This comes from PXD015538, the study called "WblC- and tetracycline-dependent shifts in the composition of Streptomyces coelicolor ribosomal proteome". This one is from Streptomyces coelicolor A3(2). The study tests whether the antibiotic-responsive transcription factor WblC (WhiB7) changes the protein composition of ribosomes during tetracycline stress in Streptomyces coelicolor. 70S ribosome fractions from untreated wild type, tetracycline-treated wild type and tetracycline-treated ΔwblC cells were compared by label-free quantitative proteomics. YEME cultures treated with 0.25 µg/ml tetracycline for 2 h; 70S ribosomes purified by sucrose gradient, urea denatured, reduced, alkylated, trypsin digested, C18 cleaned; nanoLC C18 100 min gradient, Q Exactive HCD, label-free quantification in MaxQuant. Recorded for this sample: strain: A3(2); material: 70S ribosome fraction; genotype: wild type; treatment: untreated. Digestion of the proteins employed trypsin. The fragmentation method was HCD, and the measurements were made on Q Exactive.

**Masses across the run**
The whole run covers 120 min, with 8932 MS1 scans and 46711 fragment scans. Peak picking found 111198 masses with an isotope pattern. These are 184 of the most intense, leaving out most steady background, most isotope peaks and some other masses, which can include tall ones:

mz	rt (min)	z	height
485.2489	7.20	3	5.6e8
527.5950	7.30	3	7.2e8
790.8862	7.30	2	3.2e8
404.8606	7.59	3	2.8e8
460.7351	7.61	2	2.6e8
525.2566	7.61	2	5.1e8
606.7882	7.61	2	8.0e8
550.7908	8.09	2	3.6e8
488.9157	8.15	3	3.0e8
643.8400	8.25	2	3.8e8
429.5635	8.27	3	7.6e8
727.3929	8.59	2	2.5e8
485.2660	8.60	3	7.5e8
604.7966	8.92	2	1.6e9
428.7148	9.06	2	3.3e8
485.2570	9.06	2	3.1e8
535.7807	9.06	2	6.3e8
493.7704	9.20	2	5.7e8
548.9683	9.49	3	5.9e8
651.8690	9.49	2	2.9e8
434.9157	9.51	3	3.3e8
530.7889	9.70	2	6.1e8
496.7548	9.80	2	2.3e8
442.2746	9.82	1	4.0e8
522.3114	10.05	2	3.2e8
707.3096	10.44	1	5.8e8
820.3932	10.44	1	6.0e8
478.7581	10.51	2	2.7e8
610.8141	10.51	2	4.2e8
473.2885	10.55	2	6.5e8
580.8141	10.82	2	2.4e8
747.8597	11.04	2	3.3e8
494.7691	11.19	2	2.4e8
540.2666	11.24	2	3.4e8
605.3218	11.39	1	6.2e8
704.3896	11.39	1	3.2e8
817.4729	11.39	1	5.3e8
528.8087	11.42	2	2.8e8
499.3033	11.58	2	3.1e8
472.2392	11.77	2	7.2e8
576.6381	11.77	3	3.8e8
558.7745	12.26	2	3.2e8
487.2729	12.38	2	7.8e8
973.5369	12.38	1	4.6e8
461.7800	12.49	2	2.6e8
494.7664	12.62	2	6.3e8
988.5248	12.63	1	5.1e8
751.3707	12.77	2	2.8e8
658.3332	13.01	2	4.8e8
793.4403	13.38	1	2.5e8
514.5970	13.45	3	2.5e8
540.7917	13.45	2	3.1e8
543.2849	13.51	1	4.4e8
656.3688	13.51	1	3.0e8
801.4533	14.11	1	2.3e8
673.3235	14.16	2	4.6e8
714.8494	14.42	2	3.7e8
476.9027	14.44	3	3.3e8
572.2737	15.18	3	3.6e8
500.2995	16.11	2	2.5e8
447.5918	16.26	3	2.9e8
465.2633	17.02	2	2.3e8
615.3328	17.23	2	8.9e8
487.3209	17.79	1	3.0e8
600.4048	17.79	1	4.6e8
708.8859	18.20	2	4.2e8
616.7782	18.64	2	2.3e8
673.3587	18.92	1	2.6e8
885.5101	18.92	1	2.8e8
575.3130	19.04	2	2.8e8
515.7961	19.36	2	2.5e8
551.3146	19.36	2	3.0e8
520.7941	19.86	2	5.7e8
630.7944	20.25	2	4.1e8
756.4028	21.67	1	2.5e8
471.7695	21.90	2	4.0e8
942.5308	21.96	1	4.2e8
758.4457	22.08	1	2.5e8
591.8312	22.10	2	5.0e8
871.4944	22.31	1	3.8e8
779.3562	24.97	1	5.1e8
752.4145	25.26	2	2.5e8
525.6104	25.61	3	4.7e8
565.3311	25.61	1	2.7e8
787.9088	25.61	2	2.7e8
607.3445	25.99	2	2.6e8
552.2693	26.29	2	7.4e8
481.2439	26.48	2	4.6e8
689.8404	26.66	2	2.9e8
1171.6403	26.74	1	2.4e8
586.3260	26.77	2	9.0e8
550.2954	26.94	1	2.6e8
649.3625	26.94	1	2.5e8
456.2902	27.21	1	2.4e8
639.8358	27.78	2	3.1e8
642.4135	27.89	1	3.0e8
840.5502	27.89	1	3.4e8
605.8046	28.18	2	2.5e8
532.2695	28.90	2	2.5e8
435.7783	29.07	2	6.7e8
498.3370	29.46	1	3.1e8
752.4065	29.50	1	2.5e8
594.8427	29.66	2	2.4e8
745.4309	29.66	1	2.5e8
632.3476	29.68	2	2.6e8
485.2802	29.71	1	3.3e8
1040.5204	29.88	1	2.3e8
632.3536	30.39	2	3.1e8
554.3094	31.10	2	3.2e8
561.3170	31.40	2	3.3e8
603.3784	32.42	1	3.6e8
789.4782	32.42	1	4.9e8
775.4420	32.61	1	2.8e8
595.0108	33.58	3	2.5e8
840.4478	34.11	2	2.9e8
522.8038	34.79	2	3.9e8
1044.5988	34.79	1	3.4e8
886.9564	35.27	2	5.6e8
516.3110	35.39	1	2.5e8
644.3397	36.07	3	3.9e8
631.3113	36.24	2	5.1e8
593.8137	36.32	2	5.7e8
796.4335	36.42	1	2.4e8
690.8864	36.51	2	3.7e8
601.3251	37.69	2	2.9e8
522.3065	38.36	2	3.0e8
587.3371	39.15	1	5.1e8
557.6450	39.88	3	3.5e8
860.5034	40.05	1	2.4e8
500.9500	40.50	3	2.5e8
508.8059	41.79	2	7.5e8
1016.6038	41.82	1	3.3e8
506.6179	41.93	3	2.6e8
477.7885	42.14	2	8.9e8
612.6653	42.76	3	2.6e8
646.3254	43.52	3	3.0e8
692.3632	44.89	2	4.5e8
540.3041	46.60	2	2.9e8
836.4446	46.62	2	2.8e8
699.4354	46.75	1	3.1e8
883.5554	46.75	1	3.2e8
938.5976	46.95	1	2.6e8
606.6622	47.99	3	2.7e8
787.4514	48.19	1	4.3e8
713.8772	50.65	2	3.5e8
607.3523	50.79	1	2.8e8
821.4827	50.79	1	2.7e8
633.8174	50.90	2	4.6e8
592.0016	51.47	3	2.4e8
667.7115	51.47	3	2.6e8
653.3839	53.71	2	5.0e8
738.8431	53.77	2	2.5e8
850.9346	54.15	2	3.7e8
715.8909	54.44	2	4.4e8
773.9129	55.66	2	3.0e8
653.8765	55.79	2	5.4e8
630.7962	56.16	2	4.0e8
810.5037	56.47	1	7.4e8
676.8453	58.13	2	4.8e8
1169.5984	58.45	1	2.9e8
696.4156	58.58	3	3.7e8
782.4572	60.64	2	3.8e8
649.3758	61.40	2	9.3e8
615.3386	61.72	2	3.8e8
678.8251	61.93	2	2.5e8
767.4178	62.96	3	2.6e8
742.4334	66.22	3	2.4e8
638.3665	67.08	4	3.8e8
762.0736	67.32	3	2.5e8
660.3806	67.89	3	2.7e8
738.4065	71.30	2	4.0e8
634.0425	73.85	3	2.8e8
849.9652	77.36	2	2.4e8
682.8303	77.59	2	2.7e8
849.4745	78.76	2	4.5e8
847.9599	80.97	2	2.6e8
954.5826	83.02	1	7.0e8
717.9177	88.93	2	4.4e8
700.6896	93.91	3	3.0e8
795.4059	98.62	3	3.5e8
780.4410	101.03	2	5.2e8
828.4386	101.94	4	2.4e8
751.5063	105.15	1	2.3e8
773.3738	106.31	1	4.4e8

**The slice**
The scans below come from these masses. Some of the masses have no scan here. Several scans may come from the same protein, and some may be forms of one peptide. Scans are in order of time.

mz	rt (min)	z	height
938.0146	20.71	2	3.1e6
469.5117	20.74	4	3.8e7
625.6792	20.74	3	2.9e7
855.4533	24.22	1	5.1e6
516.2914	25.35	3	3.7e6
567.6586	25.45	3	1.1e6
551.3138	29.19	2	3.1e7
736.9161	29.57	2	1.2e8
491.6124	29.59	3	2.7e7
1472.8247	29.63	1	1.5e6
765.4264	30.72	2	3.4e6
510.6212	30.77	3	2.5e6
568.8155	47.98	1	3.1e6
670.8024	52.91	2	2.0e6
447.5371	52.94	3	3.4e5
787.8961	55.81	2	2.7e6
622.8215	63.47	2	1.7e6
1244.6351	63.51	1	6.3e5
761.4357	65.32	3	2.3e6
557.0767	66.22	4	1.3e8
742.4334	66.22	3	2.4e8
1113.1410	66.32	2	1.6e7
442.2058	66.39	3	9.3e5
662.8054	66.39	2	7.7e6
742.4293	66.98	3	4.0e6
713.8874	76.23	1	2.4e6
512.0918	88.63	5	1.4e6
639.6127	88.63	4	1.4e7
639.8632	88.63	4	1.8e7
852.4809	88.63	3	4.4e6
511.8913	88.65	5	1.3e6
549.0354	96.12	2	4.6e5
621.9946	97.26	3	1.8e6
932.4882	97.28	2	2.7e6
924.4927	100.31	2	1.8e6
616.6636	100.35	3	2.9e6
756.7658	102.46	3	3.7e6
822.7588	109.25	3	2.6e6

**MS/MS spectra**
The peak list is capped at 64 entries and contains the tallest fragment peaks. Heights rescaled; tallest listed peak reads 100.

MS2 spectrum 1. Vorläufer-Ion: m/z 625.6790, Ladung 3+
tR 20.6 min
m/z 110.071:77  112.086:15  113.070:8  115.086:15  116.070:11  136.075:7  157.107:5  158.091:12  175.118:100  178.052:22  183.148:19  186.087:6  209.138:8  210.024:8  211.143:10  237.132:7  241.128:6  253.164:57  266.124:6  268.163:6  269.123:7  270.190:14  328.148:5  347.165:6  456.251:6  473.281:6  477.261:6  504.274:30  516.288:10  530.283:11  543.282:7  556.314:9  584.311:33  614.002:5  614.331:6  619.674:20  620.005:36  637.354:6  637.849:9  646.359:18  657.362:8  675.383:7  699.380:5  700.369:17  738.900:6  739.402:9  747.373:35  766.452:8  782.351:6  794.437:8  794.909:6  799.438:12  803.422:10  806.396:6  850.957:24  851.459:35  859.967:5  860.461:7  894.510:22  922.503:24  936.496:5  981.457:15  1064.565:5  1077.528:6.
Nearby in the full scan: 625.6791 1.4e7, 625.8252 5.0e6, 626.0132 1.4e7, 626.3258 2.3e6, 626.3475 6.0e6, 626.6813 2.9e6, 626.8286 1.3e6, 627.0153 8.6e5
Best candidate: LREGQPIGAHVTLRGDR
Chance of being right: 0.99
Other contenders: none
Interpreted peaks:
  110.07 immonium H
  112.09 immonium R-17
  157.11 y1-18
  158.09 y1-17
  175.12 y1
  183.15 internal PI-28
  186.09 internal GQ
  209.14 internal HV-28
  211.14 internal PI
  237.13 internal HV
  253.16 b2-17
  266.12 internal GAH
  268.16 internal PIG
  270.19 b2
  347.17 y3
  456.25 b4
  477.26 y8^2
  504.27 y9-17^2
  530.28 b10^2
  556.31 a5
  584.31 b5
  619.67 precursor-18^3
  620.01 precursor-17^3
  637.35 y12-18^2
  637.85 y12-17^2
  646.36 y12^2
  699.38 y6-18
  700.37 y6-17
  738.90 y14^2
  739.40 y14^2 M+1
  766.45 a7
  794.44 b7
  794.91 y15-17^2
  799.44 y7-17
  803.42 y15^2
  850.96 b16^2
  851.46 b8
  894.51 a9
  922.50 b9
  936.50 y8-17

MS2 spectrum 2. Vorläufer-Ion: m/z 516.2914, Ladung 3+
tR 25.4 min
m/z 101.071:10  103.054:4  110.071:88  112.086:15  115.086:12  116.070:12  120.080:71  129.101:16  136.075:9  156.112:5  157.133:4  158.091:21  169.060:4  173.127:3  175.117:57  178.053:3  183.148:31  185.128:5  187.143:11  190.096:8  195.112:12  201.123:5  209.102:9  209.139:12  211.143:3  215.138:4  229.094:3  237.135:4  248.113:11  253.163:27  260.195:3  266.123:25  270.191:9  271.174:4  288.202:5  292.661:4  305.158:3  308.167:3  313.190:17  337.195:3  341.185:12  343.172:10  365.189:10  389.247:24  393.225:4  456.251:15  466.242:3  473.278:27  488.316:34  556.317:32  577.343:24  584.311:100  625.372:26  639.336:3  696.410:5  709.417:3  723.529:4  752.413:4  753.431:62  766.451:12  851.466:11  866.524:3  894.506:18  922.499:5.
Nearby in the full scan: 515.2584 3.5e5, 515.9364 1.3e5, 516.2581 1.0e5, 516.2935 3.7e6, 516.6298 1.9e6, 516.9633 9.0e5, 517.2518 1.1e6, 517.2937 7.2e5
Compared with scan 1, the neutral mass is about 328.16 Da lighter. The peaks in common include scan 1's b2, b4, b5, b8, b9 and y1.
Best candidate: LREGQPIGAHVTLR
Chance of being right: 0.90
Other contenders: none
Interpreted peaks:
  101.07 immonium Q
  110.07 immonium H
  112.09 immonium R-17
  158.09 y1-17
  173.13 internal VT-28
  175.12 y1
  183.15 internal PI-28
  187.14 internal TL-28
  201.12 internal VT
  209.10 internal AH
  211.14 internal PI
  215.14 internal TL
  253.16 b2-17
  266.12 internal GAH
  270.19 b2
  271.17 y2-17
  288.20 y2
  292.66 b5^2
  308.17 internal AHV
  313.19 y5^2
  341.19 b6^2
  343.17 internal REG
  365.19 internal GAHV
  389.25 y3
  456.25 b4
  473.28 y9-18^2
  488.32 y4
  556.32 a5
  584.31 b5
  625.37 y5
  696.41 y6
  753.43 y7
  851.47 b8
  894.51 a9
  922.50 b9

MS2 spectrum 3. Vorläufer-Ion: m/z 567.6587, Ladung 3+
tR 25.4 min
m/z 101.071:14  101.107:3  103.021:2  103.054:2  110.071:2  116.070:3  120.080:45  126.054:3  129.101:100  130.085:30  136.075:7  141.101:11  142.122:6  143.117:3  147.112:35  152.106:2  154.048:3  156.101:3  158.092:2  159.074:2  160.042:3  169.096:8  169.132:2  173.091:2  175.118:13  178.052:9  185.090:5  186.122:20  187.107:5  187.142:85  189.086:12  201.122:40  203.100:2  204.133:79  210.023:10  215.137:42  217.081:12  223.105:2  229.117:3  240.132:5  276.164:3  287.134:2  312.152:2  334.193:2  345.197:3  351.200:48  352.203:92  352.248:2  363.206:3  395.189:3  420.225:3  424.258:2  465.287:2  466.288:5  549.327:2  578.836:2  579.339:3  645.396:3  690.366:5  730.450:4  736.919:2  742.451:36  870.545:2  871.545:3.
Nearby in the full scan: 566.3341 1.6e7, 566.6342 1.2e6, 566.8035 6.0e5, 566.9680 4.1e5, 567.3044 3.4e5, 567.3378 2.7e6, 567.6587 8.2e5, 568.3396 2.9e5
Best candidate: DLTTITGQKPAVTKAR at M+1
Chance of being right: 0.60
Other contenders: none
Interpreted peaks:
  101.07 immonium Q
  101.11 immonium K
  158.09 y1-17
  175.12 y1
  201.12 a2
  229.12 b2
  312.15 b3-18
  578.84 y11^2
  579.34 y11^2 M+1
  645.40 y6
  742.45 y7
  870.55 y8
  871.55 y8 M+1

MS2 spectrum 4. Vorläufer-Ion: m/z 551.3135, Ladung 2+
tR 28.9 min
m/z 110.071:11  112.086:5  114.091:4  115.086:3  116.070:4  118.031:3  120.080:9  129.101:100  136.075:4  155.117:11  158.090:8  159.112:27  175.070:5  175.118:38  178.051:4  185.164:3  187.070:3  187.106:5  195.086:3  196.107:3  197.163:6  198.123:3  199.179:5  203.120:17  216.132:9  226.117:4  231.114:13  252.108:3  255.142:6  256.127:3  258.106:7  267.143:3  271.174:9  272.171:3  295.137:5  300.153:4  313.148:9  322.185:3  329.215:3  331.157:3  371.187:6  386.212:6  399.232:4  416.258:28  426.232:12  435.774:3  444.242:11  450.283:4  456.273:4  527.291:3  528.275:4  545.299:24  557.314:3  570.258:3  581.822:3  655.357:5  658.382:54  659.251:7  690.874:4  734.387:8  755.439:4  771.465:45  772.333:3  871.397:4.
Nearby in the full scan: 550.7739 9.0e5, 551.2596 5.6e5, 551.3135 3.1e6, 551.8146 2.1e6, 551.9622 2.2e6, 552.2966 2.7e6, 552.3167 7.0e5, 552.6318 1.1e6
Best candidate: DSKLIEGAIR
Chance of being right: 0.99
Other contenders: none
Interpreted peaks:
  112.09 immonium R-17
  158.09 y1-17
  175.07 a2
  175.12 y1
  187.07 internal EG
  198.12 internal SK-18
  216.13 internal SK
  258.11 internal EGA
  271.17 y2-17
  300.15 internal IEG
  313.15 b3-18
  329.22 internal SKL
  331.16 b3
  371.19 internal IEGA
  399.23 y4-17
  416.26 y4
  426.23 b4-18
  444.24 b4
  450.28 y8^2
  527.29 y5-18
  528.28 y5-17
  545.30 y5
  658.38 y6
  771.47 y7

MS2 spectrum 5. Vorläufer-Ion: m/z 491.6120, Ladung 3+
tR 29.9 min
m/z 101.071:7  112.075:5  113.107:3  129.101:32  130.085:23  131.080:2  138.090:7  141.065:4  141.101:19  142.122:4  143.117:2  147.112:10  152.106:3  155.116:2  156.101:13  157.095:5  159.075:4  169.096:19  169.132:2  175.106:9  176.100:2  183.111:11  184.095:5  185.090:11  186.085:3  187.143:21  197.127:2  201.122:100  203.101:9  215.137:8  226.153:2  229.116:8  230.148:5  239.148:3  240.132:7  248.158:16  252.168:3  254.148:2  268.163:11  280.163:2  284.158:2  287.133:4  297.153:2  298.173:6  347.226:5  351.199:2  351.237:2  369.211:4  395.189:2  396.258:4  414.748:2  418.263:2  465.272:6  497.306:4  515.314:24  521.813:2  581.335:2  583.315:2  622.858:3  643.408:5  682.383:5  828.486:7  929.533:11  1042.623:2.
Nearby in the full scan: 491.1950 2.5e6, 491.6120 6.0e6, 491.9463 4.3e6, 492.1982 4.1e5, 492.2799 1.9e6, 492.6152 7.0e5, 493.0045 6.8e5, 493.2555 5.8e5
Best candidate: DLTTITGQKPAVTK
Chance of being right: 0.99
Other contenders: none
Interpreted peaks:
  101.07 immonium Q
  129.10 y1-18
  130.09 y1-17
  131.08 internal TG-28
  141.07 internal TG-18
  141.10 internal PA-28
  147.11 y1
  159.08 internal TG
  169.10 internal PA
  175.11 internal TT-28
  185.09 internal TT-18
  186.09 internal GQ
  187.14 internal LT-28
  197.13 internal LT-18
  201.12 a2
  203.10 internal TT
  215.14 internal LT
  226.15 internal KP
  229.12 b2
  230.15 y2-18
  248.16 y2
  268.16 internal PAV
  287.13 internal TGQ
  347.23 y3
  369.21 internal PAVT
  396.26 internal KPAV
  414.75 y8^2
  418.26 y4
  465.27 y9^2
  497.31 y5-18
  515.31 y5
  521.81 y10^2
  622.86 y12^2
  643.41 y6
  828.49 y8
  929.53 y9
  1042.62 y10

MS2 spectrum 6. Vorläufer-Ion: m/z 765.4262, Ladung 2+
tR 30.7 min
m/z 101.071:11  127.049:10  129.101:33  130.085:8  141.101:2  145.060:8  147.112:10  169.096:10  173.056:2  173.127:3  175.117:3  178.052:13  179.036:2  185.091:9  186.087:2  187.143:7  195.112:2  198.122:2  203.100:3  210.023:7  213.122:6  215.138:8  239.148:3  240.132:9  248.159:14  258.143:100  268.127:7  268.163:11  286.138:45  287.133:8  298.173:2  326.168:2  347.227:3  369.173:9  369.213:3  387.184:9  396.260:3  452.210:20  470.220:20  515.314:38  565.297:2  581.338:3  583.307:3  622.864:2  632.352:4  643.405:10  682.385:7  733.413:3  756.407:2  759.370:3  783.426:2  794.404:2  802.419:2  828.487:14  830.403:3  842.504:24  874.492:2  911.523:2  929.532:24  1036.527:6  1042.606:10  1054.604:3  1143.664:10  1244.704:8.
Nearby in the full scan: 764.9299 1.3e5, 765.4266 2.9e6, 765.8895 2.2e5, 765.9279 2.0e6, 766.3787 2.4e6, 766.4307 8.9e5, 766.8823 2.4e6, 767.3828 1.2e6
Against scan 5, this peptide measures about 57.02 Da heavier. Recurring here: scan 5's y2, y3, y5, y6, y8, y9, y10 and y12^2. Moved by the same mass: that scan's b2 to 286.14.
Best candidate: [Carbamidomethyl]-DLTTITGQKPAVTK
Chance of being right: 0.85
Other contenders: D[Carbamidomethyl]LTTITGQKPAVTK (prob. 0.05)
Interpreted peaks (best match):
  101.07 immonium Q
  129.10 y1-18
  130.09 y1-17
  141.10 internal PA-28
  145.06 a1
  147.11 y1
  169.10 internal PA
  173.06 b1
  185.09 internal TT-18
  186.09 internal GQ
  187.14 internal LT-28
  203.10 internal TT
  215.14 internal LT
  248.16 y2
  258.14 a2
  268.13 b2-18
  268.16 internal PAV
  286.14 b2
  287.13 internal TGQ
  347.23 y3
  369.17 b3-18
  369.21 internal PAVT
  387.18 b3
  396.26 internal KPAV
  470.22 b4-18
  515.31 y5
  583.31 b5-18
  622.86 y12^2
  643.41 y6
  828.49 y8
  911.52 y9-18
  929.53 y9
  1042.61 y10
  1143.66 y11
  1244.70 y12

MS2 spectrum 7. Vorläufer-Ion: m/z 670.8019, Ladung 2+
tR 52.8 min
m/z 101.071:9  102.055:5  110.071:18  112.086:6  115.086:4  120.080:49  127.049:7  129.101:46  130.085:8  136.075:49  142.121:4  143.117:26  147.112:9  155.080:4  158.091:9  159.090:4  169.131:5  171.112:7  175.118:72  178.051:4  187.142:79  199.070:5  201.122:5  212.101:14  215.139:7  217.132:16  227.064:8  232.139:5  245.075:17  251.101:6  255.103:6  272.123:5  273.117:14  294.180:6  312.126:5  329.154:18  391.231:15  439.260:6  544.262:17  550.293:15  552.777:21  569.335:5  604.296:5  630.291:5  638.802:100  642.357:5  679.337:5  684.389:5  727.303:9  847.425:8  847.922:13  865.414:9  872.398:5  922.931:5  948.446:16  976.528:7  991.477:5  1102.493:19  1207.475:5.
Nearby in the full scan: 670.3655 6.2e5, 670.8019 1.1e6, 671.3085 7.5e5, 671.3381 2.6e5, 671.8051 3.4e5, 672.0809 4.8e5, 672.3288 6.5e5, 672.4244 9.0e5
Best candidate: GDRM[Oxidation]WEFLDR
Chance of being right: 0.99
Other contenders: none
Interpreted peaks:
  102.06 immonium E
  112.09 immonium R-17
  120.08 immonium F
  158.09 y1-17
  159.09 immonium W
  175.12 y1
  273.12 y2-17
  312.13 b3-17
  329.15 b3
  550.29 y4
  638.80 precursor-64^2
  679.34 y5
  865.41 y6
  948.45 y7-64
  1102.49 b9-64

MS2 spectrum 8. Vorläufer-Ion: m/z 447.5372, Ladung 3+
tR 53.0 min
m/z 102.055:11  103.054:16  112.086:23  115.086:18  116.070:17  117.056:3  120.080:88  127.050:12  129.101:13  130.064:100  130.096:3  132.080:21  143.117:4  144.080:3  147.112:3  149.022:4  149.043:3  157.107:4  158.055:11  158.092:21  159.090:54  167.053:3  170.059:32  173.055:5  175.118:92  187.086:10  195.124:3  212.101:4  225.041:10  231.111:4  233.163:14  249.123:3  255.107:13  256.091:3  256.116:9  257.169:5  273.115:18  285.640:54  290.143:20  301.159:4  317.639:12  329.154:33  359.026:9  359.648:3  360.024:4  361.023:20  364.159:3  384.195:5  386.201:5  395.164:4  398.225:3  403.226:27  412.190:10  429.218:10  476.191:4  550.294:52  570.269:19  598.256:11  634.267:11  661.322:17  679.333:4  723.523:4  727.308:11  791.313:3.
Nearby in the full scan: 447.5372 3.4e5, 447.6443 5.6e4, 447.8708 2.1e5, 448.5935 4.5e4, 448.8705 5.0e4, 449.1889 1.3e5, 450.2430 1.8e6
Same neutral mass as scan 7, in a different charge state and at about the same time. The peaks in common include that scan's b3, y1, y4 and y5.
Best candidate: GDRM[Oxidation]WEFLDR
Chance of being right: 0.99
Other contenders: none
Interpreted peaks:
  102.06 immonium E
  112.09 immonium R-17
  120.08 immonium F
  157.11 y1-18
  158.09 y1-17
  159.09 immonium W
  173.06 b2
  175.12 y1
  273.12 y2-17
  290.14 y2
  301.16 a3
  329.15 b3
  386.20 y3-17
  403.23 y3
  412.19 b4-64
  476.19 b4
  550.29 y4
  661.32 y5-18
  679.33 y5
  727.31 b6-64
  791.31 b6

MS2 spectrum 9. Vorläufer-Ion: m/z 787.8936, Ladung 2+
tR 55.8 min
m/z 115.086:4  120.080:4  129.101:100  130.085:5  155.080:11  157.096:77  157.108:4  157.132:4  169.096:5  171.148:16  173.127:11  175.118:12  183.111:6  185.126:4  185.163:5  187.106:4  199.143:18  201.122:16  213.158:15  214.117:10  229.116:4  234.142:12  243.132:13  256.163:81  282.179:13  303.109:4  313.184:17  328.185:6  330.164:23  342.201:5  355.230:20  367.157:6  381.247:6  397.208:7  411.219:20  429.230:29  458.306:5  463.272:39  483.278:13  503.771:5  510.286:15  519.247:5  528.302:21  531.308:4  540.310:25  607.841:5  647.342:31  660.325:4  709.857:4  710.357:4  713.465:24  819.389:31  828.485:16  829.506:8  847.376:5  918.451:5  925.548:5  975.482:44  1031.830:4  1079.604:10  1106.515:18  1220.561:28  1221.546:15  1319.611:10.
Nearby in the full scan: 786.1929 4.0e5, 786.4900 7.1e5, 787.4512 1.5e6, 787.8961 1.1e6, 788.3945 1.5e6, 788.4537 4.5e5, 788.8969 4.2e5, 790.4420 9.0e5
Best candidate: [Carbamyl]-IVVNMGVGDAARDSK
Chance of being right: 0.85
Other contenders: none
Interpreted peaks:
  129.10 a1
  130.09 y1-17
  157.10 b1
  171.15 internal VV-28
  199.14 internal VV
  214.12 internal VN
  234.14 y2
  256.16 b2
  303.11 internal NMG
  313.18 internal VVN
  355.23 b3
  647.34 y6
  660.33 y13^2
  709.86 y14^2
  710.36 y14^2 M+1
  819.39 y8
  918.45 y9
  975.48 y10
  1106.52 y11
  1220.56 y12
  1319.61 y13

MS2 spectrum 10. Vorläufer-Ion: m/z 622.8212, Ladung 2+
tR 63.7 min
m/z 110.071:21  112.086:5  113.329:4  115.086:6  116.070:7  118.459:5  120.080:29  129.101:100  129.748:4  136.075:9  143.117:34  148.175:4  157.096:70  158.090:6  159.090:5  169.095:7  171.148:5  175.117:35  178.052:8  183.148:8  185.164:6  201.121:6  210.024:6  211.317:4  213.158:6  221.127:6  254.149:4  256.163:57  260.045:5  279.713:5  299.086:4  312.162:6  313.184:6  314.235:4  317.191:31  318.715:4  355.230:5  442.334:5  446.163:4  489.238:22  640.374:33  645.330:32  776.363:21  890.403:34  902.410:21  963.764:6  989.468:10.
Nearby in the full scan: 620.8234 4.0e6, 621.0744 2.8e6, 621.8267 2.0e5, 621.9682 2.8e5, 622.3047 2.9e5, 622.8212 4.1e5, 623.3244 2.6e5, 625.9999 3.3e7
Against scan 9, the neutral mass is about 330.14 Da lighter. Shared peaks include that scan's b1, b2 and b3. Shifted by that mass: that scan's y6 to 317.19 (y3 here), y8 to 489.24 (y5 here), y10 to 645.33 (y7 here), y11 to 776.36 (y8 here), y12 to 890.40 (y9 here).
Best candidate: [Carbamyl]-IVVNMGVGDAAR
Chance of being right: 0.90
Other contenders: none
Interpreted peaks:
  112.09 immonium R-17
  129.10 a1
  157.10 b1
  158.09 y1-17
  175.12 y1
  256.16 b2
  313.18 internal VVN
  317.19 y3
  355.23 b3
  489.24 y5
  645.33 y7
  776.36 y8
  890.40 y9
  989.47 y10

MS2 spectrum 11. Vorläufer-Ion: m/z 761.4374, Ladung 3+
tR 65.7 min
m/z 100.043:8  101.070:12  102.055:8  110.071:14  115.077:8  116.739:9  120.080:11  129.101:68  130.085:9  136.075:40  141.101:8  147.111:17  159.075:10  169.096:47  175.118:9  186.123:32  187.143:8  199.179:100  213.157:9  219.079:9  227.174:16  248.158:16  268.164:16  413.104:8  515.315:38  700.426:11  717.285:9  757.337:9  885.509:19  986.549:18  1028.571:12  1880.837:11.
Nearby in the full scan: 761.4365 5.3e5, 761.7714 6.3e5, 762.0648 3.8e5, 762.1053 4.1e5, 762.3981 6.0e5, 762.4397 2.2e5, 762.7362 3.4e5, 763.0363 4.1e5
Best candidate: LIEGAIRDLTTITGQK[Carbamidomethyl]PAVTK
Chance of being right: 0.40
Other contenders: none
Interpreted peaks:
  101.07 immonium Q
  102.06 immonium E
  129.10 y1-18
  130.09 y1-17
  141.10 internal PA-28
  147.11 y1
  159.08 internal TG
  169.10 internal PA
  199.18 a2
  227.17 b2
  248.16 y2
  268.16 internal PAV
  515.32 y5
  700.43 y6
  885.51 y8
  986.55 y9
  1028.57 y19^2

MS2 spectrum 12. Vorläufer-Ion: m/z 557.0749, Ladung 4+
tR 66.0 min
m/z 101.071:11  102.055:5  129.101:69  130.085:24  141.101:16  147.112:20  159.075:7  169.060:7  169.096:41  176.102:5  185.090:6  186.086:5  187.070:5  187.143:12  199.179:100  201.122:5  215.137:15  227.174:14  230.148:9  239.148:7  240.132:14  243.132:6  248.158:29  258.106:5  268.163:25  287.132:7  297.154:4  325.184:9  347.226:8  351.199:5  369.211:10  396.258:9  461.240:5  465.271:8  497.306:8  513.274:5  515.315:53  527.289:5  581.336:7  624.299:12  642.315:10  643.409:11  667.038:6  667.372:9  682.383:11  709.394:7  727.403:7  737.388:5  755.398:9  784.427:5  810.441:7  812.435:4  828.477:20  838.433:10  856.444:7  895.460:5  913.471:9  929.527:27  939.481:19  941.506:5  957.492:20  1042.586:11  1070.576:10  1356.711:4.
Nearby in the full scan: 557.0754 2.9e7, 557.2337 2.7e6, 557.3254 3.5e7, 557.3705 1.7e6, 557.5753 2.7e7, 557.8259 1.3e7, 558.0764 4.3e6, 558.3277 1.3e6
Compared with scan 6, this peptide measures about 695.43 Da heavier. The peaks in common include scan 6's y1, y2, y3, y5, y6 and y9.
Best candidate: LIEGAIRDLTTITGQKPAVTK
Chance of being right: 0.90
Other contenders: none
Interpreted peaks:
  101.07 immonium Q
  102.06 immonium E
  129.10 y1-18
  130.09 y1-17
  147.11 y1
  199.18 a2
  201.12 y4-17^2
  227.17 b2
  230.15 y2-18
  248.16 y2
  258.11 internal EGA
  268.16 internal PAV
  287.13 internal TGQ
  347.23 y3
  369.21 internal PAVT
  396.26 internal KPAV
  465.27 y9^2
  497.31 y5-18
  515.32 y5
  581.34 y16^3
  643.41 y6
  667.04 y19^3
  667.37 y19^3 M+1
  929.53 y9

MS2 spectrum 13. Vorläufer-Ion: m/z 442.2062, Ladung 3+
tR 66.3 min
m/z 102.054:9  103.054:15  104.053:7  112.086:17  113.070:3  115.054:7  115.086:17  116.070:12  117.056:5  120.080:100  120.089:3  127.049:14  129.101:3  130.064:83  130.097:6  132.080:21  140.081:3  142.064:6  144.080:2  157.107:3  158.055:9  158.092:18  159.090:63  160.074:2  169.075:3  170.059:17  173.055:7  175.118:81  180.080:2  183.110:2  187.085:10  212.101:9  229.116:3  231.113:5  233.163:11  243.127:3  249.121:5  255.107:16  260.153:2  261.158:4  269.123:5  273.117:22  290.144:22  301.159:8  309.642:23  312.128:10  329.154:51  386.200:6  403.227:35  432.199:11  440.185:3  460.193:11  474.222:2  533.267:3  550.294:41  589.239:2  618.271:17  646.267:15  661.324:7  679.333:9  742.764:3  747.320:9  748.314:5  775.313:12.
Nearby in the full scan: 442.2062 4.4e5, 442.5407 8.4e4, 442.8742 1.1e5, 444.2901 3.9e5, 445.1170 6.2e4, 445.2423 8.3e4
Compared with scan 7, the neutral mass is about 15.99 Da lighter. Recurring here: scan 7's b3, y1, y4 and y5.
Best candidate: GDRMWEFLDR
Chance of being right: 0.99
Other contenders: none
Interpreted peaks:
  102.05 immonium E
  104.05 immonium M
  112.09 immonium R-17
  120.08 immonium F
  157.11 y1-18
  158.09 y1-17
  159.09 immonium W
  173.06 b2
  175.12 y1
  229.12 internal LD
  233.16 internal FL-28
  261.16 internal FL
  273.12 y2-17
  290.14 y2
  301.16 a3
  312.13 b3-17
  329.15 b3
  386.20 y3-17
  403.23 y3
  432.20 a4
  460.19 b4
  474.22 internal RMW
  533.27 y4-17
  550.29 y4
  646.27 b5
  661.32 y5-18
  679.33 y5
  747.32 a6
  775.31 b6

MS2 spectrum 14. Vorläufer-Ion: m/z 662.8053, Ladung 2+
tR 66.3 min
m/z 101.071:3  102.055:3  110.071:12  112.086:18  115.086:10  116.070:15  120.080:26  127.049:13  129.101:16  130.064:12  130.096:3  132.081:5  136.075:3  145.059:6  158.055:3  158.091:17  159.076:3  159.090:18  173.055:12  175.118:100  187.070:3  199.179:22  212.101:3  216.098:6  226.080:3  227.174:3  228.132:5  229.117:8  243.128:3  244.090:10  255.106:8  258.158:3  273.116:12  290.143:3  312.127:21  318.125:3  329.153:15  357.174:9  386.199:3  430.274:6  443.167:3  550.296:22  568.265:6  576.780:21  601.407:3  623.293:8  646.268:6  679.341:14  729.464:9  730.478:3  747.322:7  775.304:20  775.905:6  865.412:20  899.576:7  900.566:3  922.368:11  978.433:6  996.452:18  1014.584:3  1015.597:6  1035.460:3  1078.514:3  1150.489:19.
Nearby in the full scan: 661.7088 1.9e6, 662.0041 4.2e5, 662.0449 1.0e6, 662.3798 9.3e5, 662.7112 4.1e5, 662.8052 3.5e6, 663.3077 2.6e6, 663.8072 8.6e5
Same neutral mass as scan 13, at another charge and at about the same time. Recurring here: that scan's b2, b3, b5, b6, y1, y2, y4 and y5.
Best candidate: GDRMWEFLDR
Chance of being right: 0.99
Other contenders: none
Interpreted peaks:
  102.06 immonium E
  112.09 immonium R-17
  120.08 immonium F
  145.06 a2
  158.09 y1-17
  159.09 immonium W
  173.06 b2
  175.12 y1
  229.12 internal LD
  273.12 y2-17
  290.14 y2
  312.13 b3-17
  318.13 internal MW
  329.15 b3
  386.20 y3-17
  443.17 b4-17
  550.30 y4
  568.27 y8-17^2
  576.78 y8^2
  646.27 b5
  679.34 y5
  747.32 a6
  775.30 b6
  865.41 y6
  978.43 y7-18
  996.45 y7
  1035.46 b8
  1150.49 b9

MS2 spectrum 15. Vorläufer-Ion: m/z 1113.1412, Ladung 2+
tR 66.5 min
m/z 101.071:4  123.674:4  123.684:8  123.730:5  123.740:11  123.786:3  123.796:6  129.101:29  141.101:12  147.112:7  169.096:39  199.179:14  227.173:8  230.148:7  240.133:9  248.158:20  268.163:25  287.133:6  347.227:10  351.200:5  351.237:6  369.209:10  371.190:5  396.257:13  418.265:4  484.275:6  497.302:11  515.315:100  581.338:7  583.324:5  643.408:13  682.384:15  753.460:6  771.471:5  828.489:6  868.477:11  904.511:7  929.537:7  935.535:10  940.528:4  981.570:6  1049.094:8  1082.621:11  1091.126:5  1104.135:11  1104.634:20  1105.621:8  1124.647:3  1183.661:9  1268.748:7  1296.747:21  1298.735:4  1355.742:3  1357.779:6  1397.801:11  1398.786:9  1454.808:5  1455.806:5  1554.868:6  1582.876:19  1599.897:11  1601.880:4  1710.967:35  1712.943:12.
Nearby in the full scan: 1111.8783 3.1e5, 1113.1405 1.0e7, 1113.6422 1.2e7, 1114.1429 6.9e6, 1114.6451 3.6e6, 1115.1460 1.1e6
The same neutral mass as scan 12, at another charge and at about the same time. Shared peaks include scan 12's b2, y1, y2, y3, y5, y6 and y9.
Best candidate: LIEGAIRDLTTITGQKPAVTK
Chance of being right: 0.99
Other contenders: none
Interpreted peaks:
  101.07 immonium Q
  129.10 y1-18
  141.10 internal PA-28
  147.11 y1
  169.10 internal PA
  199.18 a2
  227.17 b2
  230.15 y2-18
  248.16 y2
  268.16 internal PAV
  287.13 internal TGQ
  347.23 y3
  369.21 internal PAVT
  371.19 internal IEGA
  396.26 internal KPAV
  418.27 y4
  484.28 b5
  497.30 y5-18
  515.32 y5
  583.32 b11-18^2
  643.41 y6
  753.46 b7
  771.47 y7
  828.49 y8
  868.48 b8
  904.51 b17^2
  929.54 y9
  935.54 y18^2
  981.57 b9
  1082.62 b10
  1104.14 precursor-18^2
  1104.63 precursor-17^2
  1183.66 b11
  1268.75 a12
  1296.75 b12
  1357.78 y13
  1397.80 b13
  1454.81 b14
  1455.81 y14-17
  1554.87 a15
  1582.88 b15
  1710.97 b16

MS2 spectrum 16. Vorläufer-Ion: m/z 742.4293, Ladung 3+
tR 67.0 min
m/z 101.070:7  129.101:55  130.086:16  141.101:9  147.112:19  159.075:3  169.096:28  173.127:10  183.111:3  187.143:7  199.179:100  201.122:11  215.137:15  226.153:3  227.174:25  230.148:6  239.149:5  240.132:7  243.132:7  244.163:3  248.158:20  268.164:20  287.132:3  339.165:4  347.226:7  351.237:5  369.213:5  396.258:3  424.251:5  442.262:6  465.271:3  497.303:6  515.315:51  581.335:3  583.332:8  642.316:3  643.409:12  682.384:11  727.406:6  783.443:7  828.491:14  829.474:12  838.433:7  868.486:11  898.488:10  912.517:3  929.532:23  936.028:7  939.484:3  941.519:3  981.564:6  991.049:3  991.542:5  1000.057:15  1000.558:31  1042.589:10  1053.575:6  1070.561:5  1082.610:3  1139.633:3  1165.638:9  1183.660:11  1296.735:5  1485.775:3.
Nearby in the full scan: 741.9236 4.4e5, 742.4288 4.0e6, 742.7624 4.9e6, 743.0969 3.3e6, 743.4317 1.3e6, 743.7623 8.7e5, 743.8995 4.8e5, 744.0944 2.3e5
Same neutral mass as scan 15, at another charge and at about the same time. Shared peaks include scan 15's b12, y1, y2, y3, y5, y6, y8 and y9.
Best candidate: LIEGAIRDLTTITGQKPAVTK
Chance of being right: 0.99
Other contenders: none
Interpreted peaks:
  101.07 immonium Q
  129.10 y1-18
  130.09 y1-17
  141.10 internal PA-28
  147.11 y1
  159.08 internal TG
  169.10 internal PA
  187.14 internal LT-28
  199.18 a2
  201.12 y4-17^2
  215.14 internal LT
  226.15 internal KP
  227.17 b2
  230.15 y2-18
  243.13 internal IE
  248.16 y2
  268.16 internal PAV
  287.13 internal TGQ
  347.23 y3
  369.21 internal PAVT
  396.26 internal KPAV
  465.27 y9^2
  497.30 y5-18
  515.32 y5
  583.33 b11-18^2
  643.41 y6
  828.49 y8
  868.49 b8
  912.52 y9-17
  929.53 y9
  981.56 b9
  991.05 y19-18^2
  991.54 y19-17^2
  1000.06 y19^2
  1000.56 y19^2 M+1
  1082.61 b10
  1165.64 b11-18
  1183.66 b11
  1296.74 b12

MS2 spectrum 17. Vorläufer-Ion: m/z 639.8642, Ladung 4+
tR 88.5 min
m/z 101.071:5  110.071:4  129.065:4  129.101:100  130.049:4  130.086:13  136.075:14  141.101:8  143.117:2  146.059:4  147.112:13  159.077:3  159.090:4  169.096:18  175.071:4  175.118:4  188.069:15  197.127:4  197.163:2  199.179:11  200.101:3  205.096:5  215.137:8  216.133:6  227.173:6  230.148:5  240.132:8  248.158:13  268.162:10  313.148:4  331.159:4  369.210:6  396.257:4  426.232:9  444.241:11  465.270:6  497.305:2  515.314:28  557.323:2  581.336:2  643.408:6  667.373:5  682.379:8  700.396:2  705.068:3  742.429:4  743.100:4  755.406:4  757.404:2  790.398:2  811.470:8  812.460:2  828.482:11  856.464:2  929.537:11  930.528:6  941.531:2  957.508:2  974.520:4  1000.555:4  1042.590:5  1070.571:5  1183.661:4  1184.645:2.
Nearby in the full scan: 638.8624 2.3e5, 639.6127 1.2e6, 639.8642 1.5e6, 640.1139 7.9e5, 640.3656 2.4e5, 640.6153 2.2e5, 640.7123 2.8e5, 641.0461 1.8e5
Best candidate: DSKLIEGAIRDLTTITGQKPAVTK at M+1
Chance of being right: 0.90
Other contenders: none
Interpreted peaks:
  101.07 immonium Q
  129.10 y1-18
  130.09 y1-17
  147.11 y1
  175.07 a2
  215.14 y6^3
  230.15 y2-18
  248.16 y2
  268.16 internal PAV
  313.15 b3-18
  331.16 b3
  369.21 internal PAVT
  396.26 internal KPAV
  426.23 b4-18
  444.24 b4
  465.27 y9^2
  497.31 y5-18
  515.31 y5
  557.32 b5
  581.34 y16^3
  643.41 y6
  742.43 y21^3
  757.40 b14^2
  828.48 y8
  929.54 y9

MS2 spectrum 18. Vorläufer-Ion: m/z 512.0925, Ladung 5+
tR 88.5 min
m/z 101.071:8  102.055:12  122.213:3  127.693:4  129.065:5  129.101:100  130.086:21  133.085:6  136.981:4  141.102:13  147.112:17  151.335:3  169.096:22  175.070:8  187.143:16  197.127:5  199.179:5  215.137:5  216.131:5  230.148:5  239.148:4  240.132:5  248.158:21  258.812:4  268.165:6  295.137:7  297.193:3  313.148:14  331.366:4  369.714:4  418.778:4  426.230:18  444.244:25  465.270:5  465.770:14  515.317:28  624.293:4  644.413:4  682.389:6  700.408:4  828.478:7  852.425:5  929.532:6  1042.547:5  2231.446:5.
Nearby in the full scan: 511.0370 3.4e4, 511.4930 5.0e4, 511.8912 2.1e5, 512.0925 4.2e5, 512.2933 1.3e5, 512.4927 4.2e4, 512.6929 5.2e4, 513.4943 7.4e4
Best candidate: DSKLIEGAIRDLTTITGQKPAVTK at M+1
Chance of being right: 0.90
Other contenders: none
Interpreted peaks:
  101.07 immonium Q
  102.06 immonium E
  129.10 y1-18
  130.09 y1-17
  147.11 y1
  175.07 a2
  215.14 y6^3
  230.15 y2-18
  248.16 y2
  268.17 internal PAV
  313.15 b3-18
  426.23 b4-18
  444.24 b4
  465.27 y9^2
  465.77 y9^2 M+1
  515.32 y5
  828.48 y8
  929.53 y9

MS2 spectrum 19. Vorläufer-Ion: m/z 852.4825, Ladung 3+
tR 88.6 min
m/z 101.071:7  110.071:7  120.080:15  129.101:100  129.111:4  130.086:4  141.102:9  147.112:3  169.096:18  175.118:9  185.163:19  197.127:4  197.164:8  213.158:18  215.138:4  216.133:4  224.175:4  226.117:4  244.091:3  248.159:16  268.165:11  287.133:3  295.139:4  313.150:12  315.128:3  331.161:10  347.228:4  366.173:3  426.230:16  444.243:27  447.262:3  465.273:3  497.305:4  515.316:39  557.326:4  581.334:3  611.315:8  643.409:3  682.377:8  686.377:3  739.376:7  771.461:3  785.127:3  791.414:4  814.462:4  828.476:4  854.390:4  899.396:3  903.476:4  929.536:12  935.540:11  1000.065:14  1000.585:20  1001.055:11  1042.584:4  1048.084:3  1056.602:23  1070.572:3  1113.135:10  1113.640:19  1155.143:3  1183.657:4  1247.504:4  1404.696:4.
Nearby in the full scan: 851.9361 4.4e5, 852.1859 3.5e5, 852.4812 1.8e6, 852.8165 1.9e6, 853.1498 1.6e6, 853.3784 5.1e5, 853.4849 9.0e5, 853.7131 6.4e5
Relative to scan 12, this peptide measures about 330.16 Da heavier. Recurring here: scan 12's y1, y2, y3, y5, y6, y9 and y9^2. Shifted by that mass: that scan's b2 to 557.33 (b5 here).
Best candidate: DSKLIEGAIRDLTTITGQKPAVTK
Chance of being right: 0.90
Other contenders: none
Interpreted peaks:
  101.07 immonium Q
  129.10 y1-18
  130.09 y1-17
  147.11 y1
  248.16 y2
  268.17 internal PAV
  287.13 internal TGQ
  313.15 b3-18
  331.16 b3
  347.23 y3
  426.23 b4-18
  444.24 b4
  465.27 y9^2
  497.31 y5-18
  515.32 y5
  557.33 b5
  643.41 y6
  686.38 b6
  771.46 y7
  785.13 y22^3
  828.48 y8
  929.54 y9
  935.54 y18^2
  1000.07 y19^2
  1048.08 y20-17^2
  1056.60 y20^2
  1113.14 y21^2
  1113.64 y21^2 M+1
Apparently also in the isolation window: DIHPEYVETQVSC[Carbamidomethyl]TC[Carbamidomethyl]GASFTTR (3+), giving y1 175.12, b3 366.17, y5 611.32, y8 899.40, y11 1247.50

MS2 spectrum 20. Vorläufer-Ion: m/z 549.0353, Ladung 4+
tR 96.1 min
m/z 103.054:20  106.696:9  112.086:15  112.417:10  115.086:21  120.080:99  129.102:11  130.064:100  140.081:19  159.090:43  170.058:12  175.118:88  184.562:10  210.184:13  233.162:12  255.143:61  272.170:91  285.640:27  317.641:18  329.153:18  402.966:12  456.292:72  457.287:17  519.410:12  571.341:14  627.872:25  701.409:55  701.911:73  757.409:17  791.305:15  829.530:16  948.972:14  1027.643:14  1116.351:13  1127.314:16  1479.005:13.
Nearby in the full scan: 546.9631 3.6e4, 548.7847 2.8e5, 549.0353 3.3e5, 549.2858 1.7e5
Best candidate: GDRM[Oxidation]WEFLDRTLSLALPR at M+1
Chance of being right: 0.70
Other contenders: GDRMW[Oxidation]EFLDRTLSLALPR at M+1 (prob. 0.15)
Interpreted peaks (best match):
  112.09 immonium R-17
  120.08 immonium F
  159.09 immonium W
  175.12 y1
  255.14 y2-17
  272.17 y2
  329.15 b3
  456.29 y4
  571.34 y10^2
  627.87 y11^2
  701.41 y12^2
  701.91 y12^2 M+1
  757.41 y13-17^2
  791.31 b6

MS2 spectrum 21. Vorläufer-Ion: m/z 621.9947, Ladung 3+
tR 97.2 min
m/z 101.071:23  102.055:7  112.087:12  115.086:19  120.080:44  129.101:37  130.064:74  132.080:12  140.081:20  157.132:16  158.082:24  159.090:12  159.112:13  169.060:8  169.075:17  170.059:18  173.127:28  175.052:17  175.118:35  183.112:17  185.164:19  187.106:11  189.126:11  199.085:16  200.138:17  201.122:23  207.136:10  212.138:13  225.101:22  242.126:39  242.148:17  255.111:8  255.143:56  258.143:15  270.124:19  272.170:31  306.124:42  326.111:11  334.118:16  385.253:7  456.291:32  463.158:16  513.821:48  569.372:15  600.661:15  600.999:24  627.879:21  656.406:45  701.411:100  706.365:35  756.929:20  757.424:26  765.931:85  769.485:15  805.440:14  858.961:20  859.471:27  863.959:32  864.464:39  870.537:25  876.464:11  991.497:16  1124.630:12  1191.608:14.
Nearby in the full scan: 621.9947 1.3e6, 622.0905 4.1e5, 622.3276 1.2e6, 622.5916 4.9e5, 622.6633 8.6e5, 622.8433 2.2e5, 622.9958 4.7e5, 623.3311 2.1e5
Best candidate: M[Oxidation]WEFLDRTLSLALPR
Chance of being right: 0.99
Other contenders: none
Interpreted peaks:
  102.06 immonium E
  112.09 immonium R-17
  120.08 immonium F
  159.09 immonium W
  173.13 internal LS-28
  175.12 y1
  183.11 internal LS-18
  201.12 internal LS
  255.14 y2-17
  270.12 b2-64
  272.17 y2
  306.12 a2
  334.12 b2
  385.25 y3
  456.29 y4
  463.16 b3
  513.82 y9^2
  569.37 y5
  600.66 precursor-64^3
  601.00 precursor-64^3 M+1
  627.88 y11^2
  656.41 y6
  701.41 y12^2
  756.93 y13-18^2
  757.42 y13-17^2
  765.93 y13^2
  769.49 y7
  858.96 y14^2
  870.54 y8
  1124.63 y10-17

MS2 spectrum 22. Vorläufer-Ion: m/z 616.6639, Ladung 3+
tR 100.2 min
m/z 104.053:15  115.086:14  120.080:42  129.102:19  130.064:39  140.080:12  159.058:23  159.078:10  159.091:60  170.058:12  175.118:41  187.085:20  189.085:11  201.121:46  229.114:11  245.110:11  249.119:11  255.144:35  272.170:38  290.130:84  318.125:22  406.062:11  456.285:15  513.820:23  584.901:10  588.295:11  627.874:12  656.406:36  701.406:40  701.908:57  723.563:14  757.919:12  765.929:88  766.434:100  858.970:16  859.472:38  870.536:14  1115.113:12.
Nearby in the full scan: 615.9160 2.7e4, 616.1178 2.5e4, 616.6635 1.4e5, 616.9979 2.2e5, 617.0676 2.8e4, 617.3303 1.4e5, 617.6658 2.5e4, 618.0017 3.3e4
Against scan 21, the neutral mass is about 15.99 Da lighter. The peaks in common include that scan's y4, y6, y8, y9^2, y11^2, y12^2, y13^2 and y14^2. Moved by the same mass: scan 21's b2 to 318.13.
Best candidate: MWEFLDRTLSLALPR
Chance of being right: 0.99
Other contenders: none
Interpreted peaks:
  104.05 immonium M
  120.08 immonium F
  159.09 immonium W
  175.12 y1
  201.12 internal LS
  229.11 internal LD
  255.14 y2-17
  272.17 y2
  290.13 a2
  318.13 b2
  456.29 y4
  513.82 y9^2
  627.87 y11^2
  656.41 y6
  701.41 y12^2
  701.91 y12^2 M+1
  765.93 y13^2
  766.43 y13^2 M+1
  858.97 y14^2
  870.54 y8

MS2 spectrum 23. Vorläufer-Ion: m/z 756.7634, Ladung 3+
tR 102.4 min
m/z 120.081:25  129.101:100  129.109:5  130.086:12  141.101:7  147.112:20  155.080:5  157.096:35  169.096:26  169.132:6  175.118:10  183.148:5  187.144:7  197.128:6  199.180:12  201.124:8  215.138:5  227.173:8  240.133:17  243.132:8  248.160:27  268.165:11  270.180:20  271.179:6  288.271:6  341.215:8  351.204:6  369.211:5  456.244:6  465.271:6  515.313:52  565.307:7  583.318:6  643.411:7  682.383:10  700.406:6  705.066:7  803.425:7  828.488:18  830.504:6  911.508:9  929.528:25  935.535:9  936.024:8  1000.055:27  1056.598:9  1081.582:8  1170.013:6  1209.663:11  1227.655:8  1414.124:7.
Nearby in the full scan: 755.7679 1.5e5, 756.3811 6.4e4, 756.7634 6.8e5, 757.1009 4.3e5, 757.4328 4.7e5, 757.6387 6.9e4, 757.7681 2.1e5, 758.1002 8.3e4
Relative to scan 12, the neutral mass is about 43.00 Da heavier. Shared peaks include that scan's y1, y2, y5, y6, y9 and y9^2.
Best candidate: [Carbamyl]-LIEGAIRDLTTITGQKPAVTK
Chance of being right: 0.90
Other contenders: none
Interpreted peaks:
  129.10 a1
  130.09 y1-17
  141.10 internal PA-28
  147.11 y1
  157.10 b1
  169.10 internal PA
  187.14 internal LT-28
  197.13 internal LT-18
  201.12 y4-17^2
  215.14 internal LT
  243.13 internal IE
  248.16 y2
  268.17 internal PAV
  270.18 b2
  369.21 internal PAVT
  456.24 b4
  465.27 y9^2
  515.31 y5
  643.41 y6
  828.49 y8
  929.53 y9
  935.54 y18^2
  1000.06 y19^2
  1056.60 y20^2

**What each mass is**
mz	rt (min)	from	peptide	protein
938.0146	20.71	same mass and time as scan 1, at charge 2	LREGQPIGAHVTLRGDR	rplE
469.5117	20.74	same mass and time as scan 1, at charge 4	LREGQPIGAHVTLRGDR	rplE
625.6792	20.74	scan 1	LREGQPIGAHVTLRGDR	rplE
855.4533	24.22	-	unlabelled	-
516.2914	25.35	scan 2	LREGQPIGAHVTLR	rplE
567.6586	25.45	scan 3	DLTTITGQKPAVTKAR at M+1 (uncertain)	rplE, if the peptide is right
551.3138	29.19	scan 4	DSKLIEGAIR	rplE
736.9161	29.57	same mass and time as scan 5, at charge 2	DLTTITGQKPAVTK	rplE
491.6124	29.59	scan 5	DLTTITGQKPAVTK	rplE
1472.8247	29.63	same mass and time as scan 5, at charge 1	DLTTITGQKPAVTK	rplE
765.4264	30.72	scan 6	[Carbamidomethyl]-DLTTITGQKPAVTK (site uncertain)	rplE
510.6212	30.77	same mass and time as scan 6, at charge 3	[Carbamidomethyl]-DLTTITGQKPAVTK (site uncertain)	rplE
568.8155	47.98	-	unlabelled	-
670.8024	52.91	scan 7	GDRM[Oxidation]WEFLDR	rplE
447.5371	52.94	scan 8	GDRM[Oxidation]WEFLDR	rplE
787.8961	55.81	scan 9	[Carbamyl]-IVVNMGVGDAARDSK	rplE
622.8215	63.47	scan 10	[Carbamyl]-IVVNMGVGDAAR	rplE
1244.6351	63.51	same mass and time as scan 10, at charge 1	[Carbamyl]-IVVNMGVGDAAR	rplE
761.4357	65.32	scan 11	LIEGAIRDLTTITGQK[Carbamidomethyl]PAVTK (only a guess)	rplE, if the peptide is right
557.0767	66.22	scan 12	LIEGAIRDLTTITGQKPAVTK	rplE
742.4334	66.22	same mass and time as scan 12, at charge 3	LIEGAIRDLTTITGQKPAVTK	rplE
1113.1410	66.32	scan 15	LIEGAIRDLTTITGQKPAVTK	rplE
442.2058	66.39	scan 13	GDRMWEFLDR	rplE
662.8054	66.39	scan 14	GDRMWEFLDR	rplE
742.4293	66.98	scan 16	LIEGAIRDLTTITGQKPAVTK	rplE
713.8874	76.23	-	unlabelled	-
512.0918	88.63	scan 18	DSKLIEGAIRDLTTITGQKPAVTK at M+1	rplE
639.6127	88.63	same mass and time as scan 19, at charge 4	DSKLIEGAIRDLTTITGQKPAVTK	rplE
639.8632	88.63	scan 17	DSKLIEGAIRDLTTITGQKPAVTK at M+1	rplE
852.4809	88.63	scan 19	DSKLIEGAIRDLTTITGQKPAVTK	rplE
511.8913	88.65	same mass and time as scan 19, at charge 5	DSKLIEGAIRDLTTITGQKPAVTK	rplE
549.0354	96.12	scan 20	GDRM[Oxidation]WEFLDRTLSLALPR at M+1 (site uncertain)	rplE
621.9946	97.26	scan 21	M[Oxidation]WEFLDRTLSLALPR	rplE
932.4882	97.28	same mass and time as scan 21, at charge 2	M[Oxidation]WEFLDRTLSLALPR	rplE
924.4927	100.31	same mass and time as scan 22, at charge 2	MWEFLDRTLSLALPR	rplE
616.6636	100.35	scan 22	MWEFLDRTLSLALPR	rplE
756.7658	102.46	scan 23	[Carbamyl]-LIEGAIRDLTTITGQKPAVTK	rplE
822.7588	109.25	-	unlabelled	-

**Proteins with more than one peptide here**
- Scans 1, 2, 4, 5, 6, 7, 8, 9, 10, 12, 13, 14, 15, 16, 17, 18, 19, 20, 21, 22 and 23: 11 peptides of Large ribosomal subunit protein uL5 (rplE, Q9L0C8). These scans cover residues 39-74 and 84-115 of its 185 residues. Scans 3 and 11 may belong here too.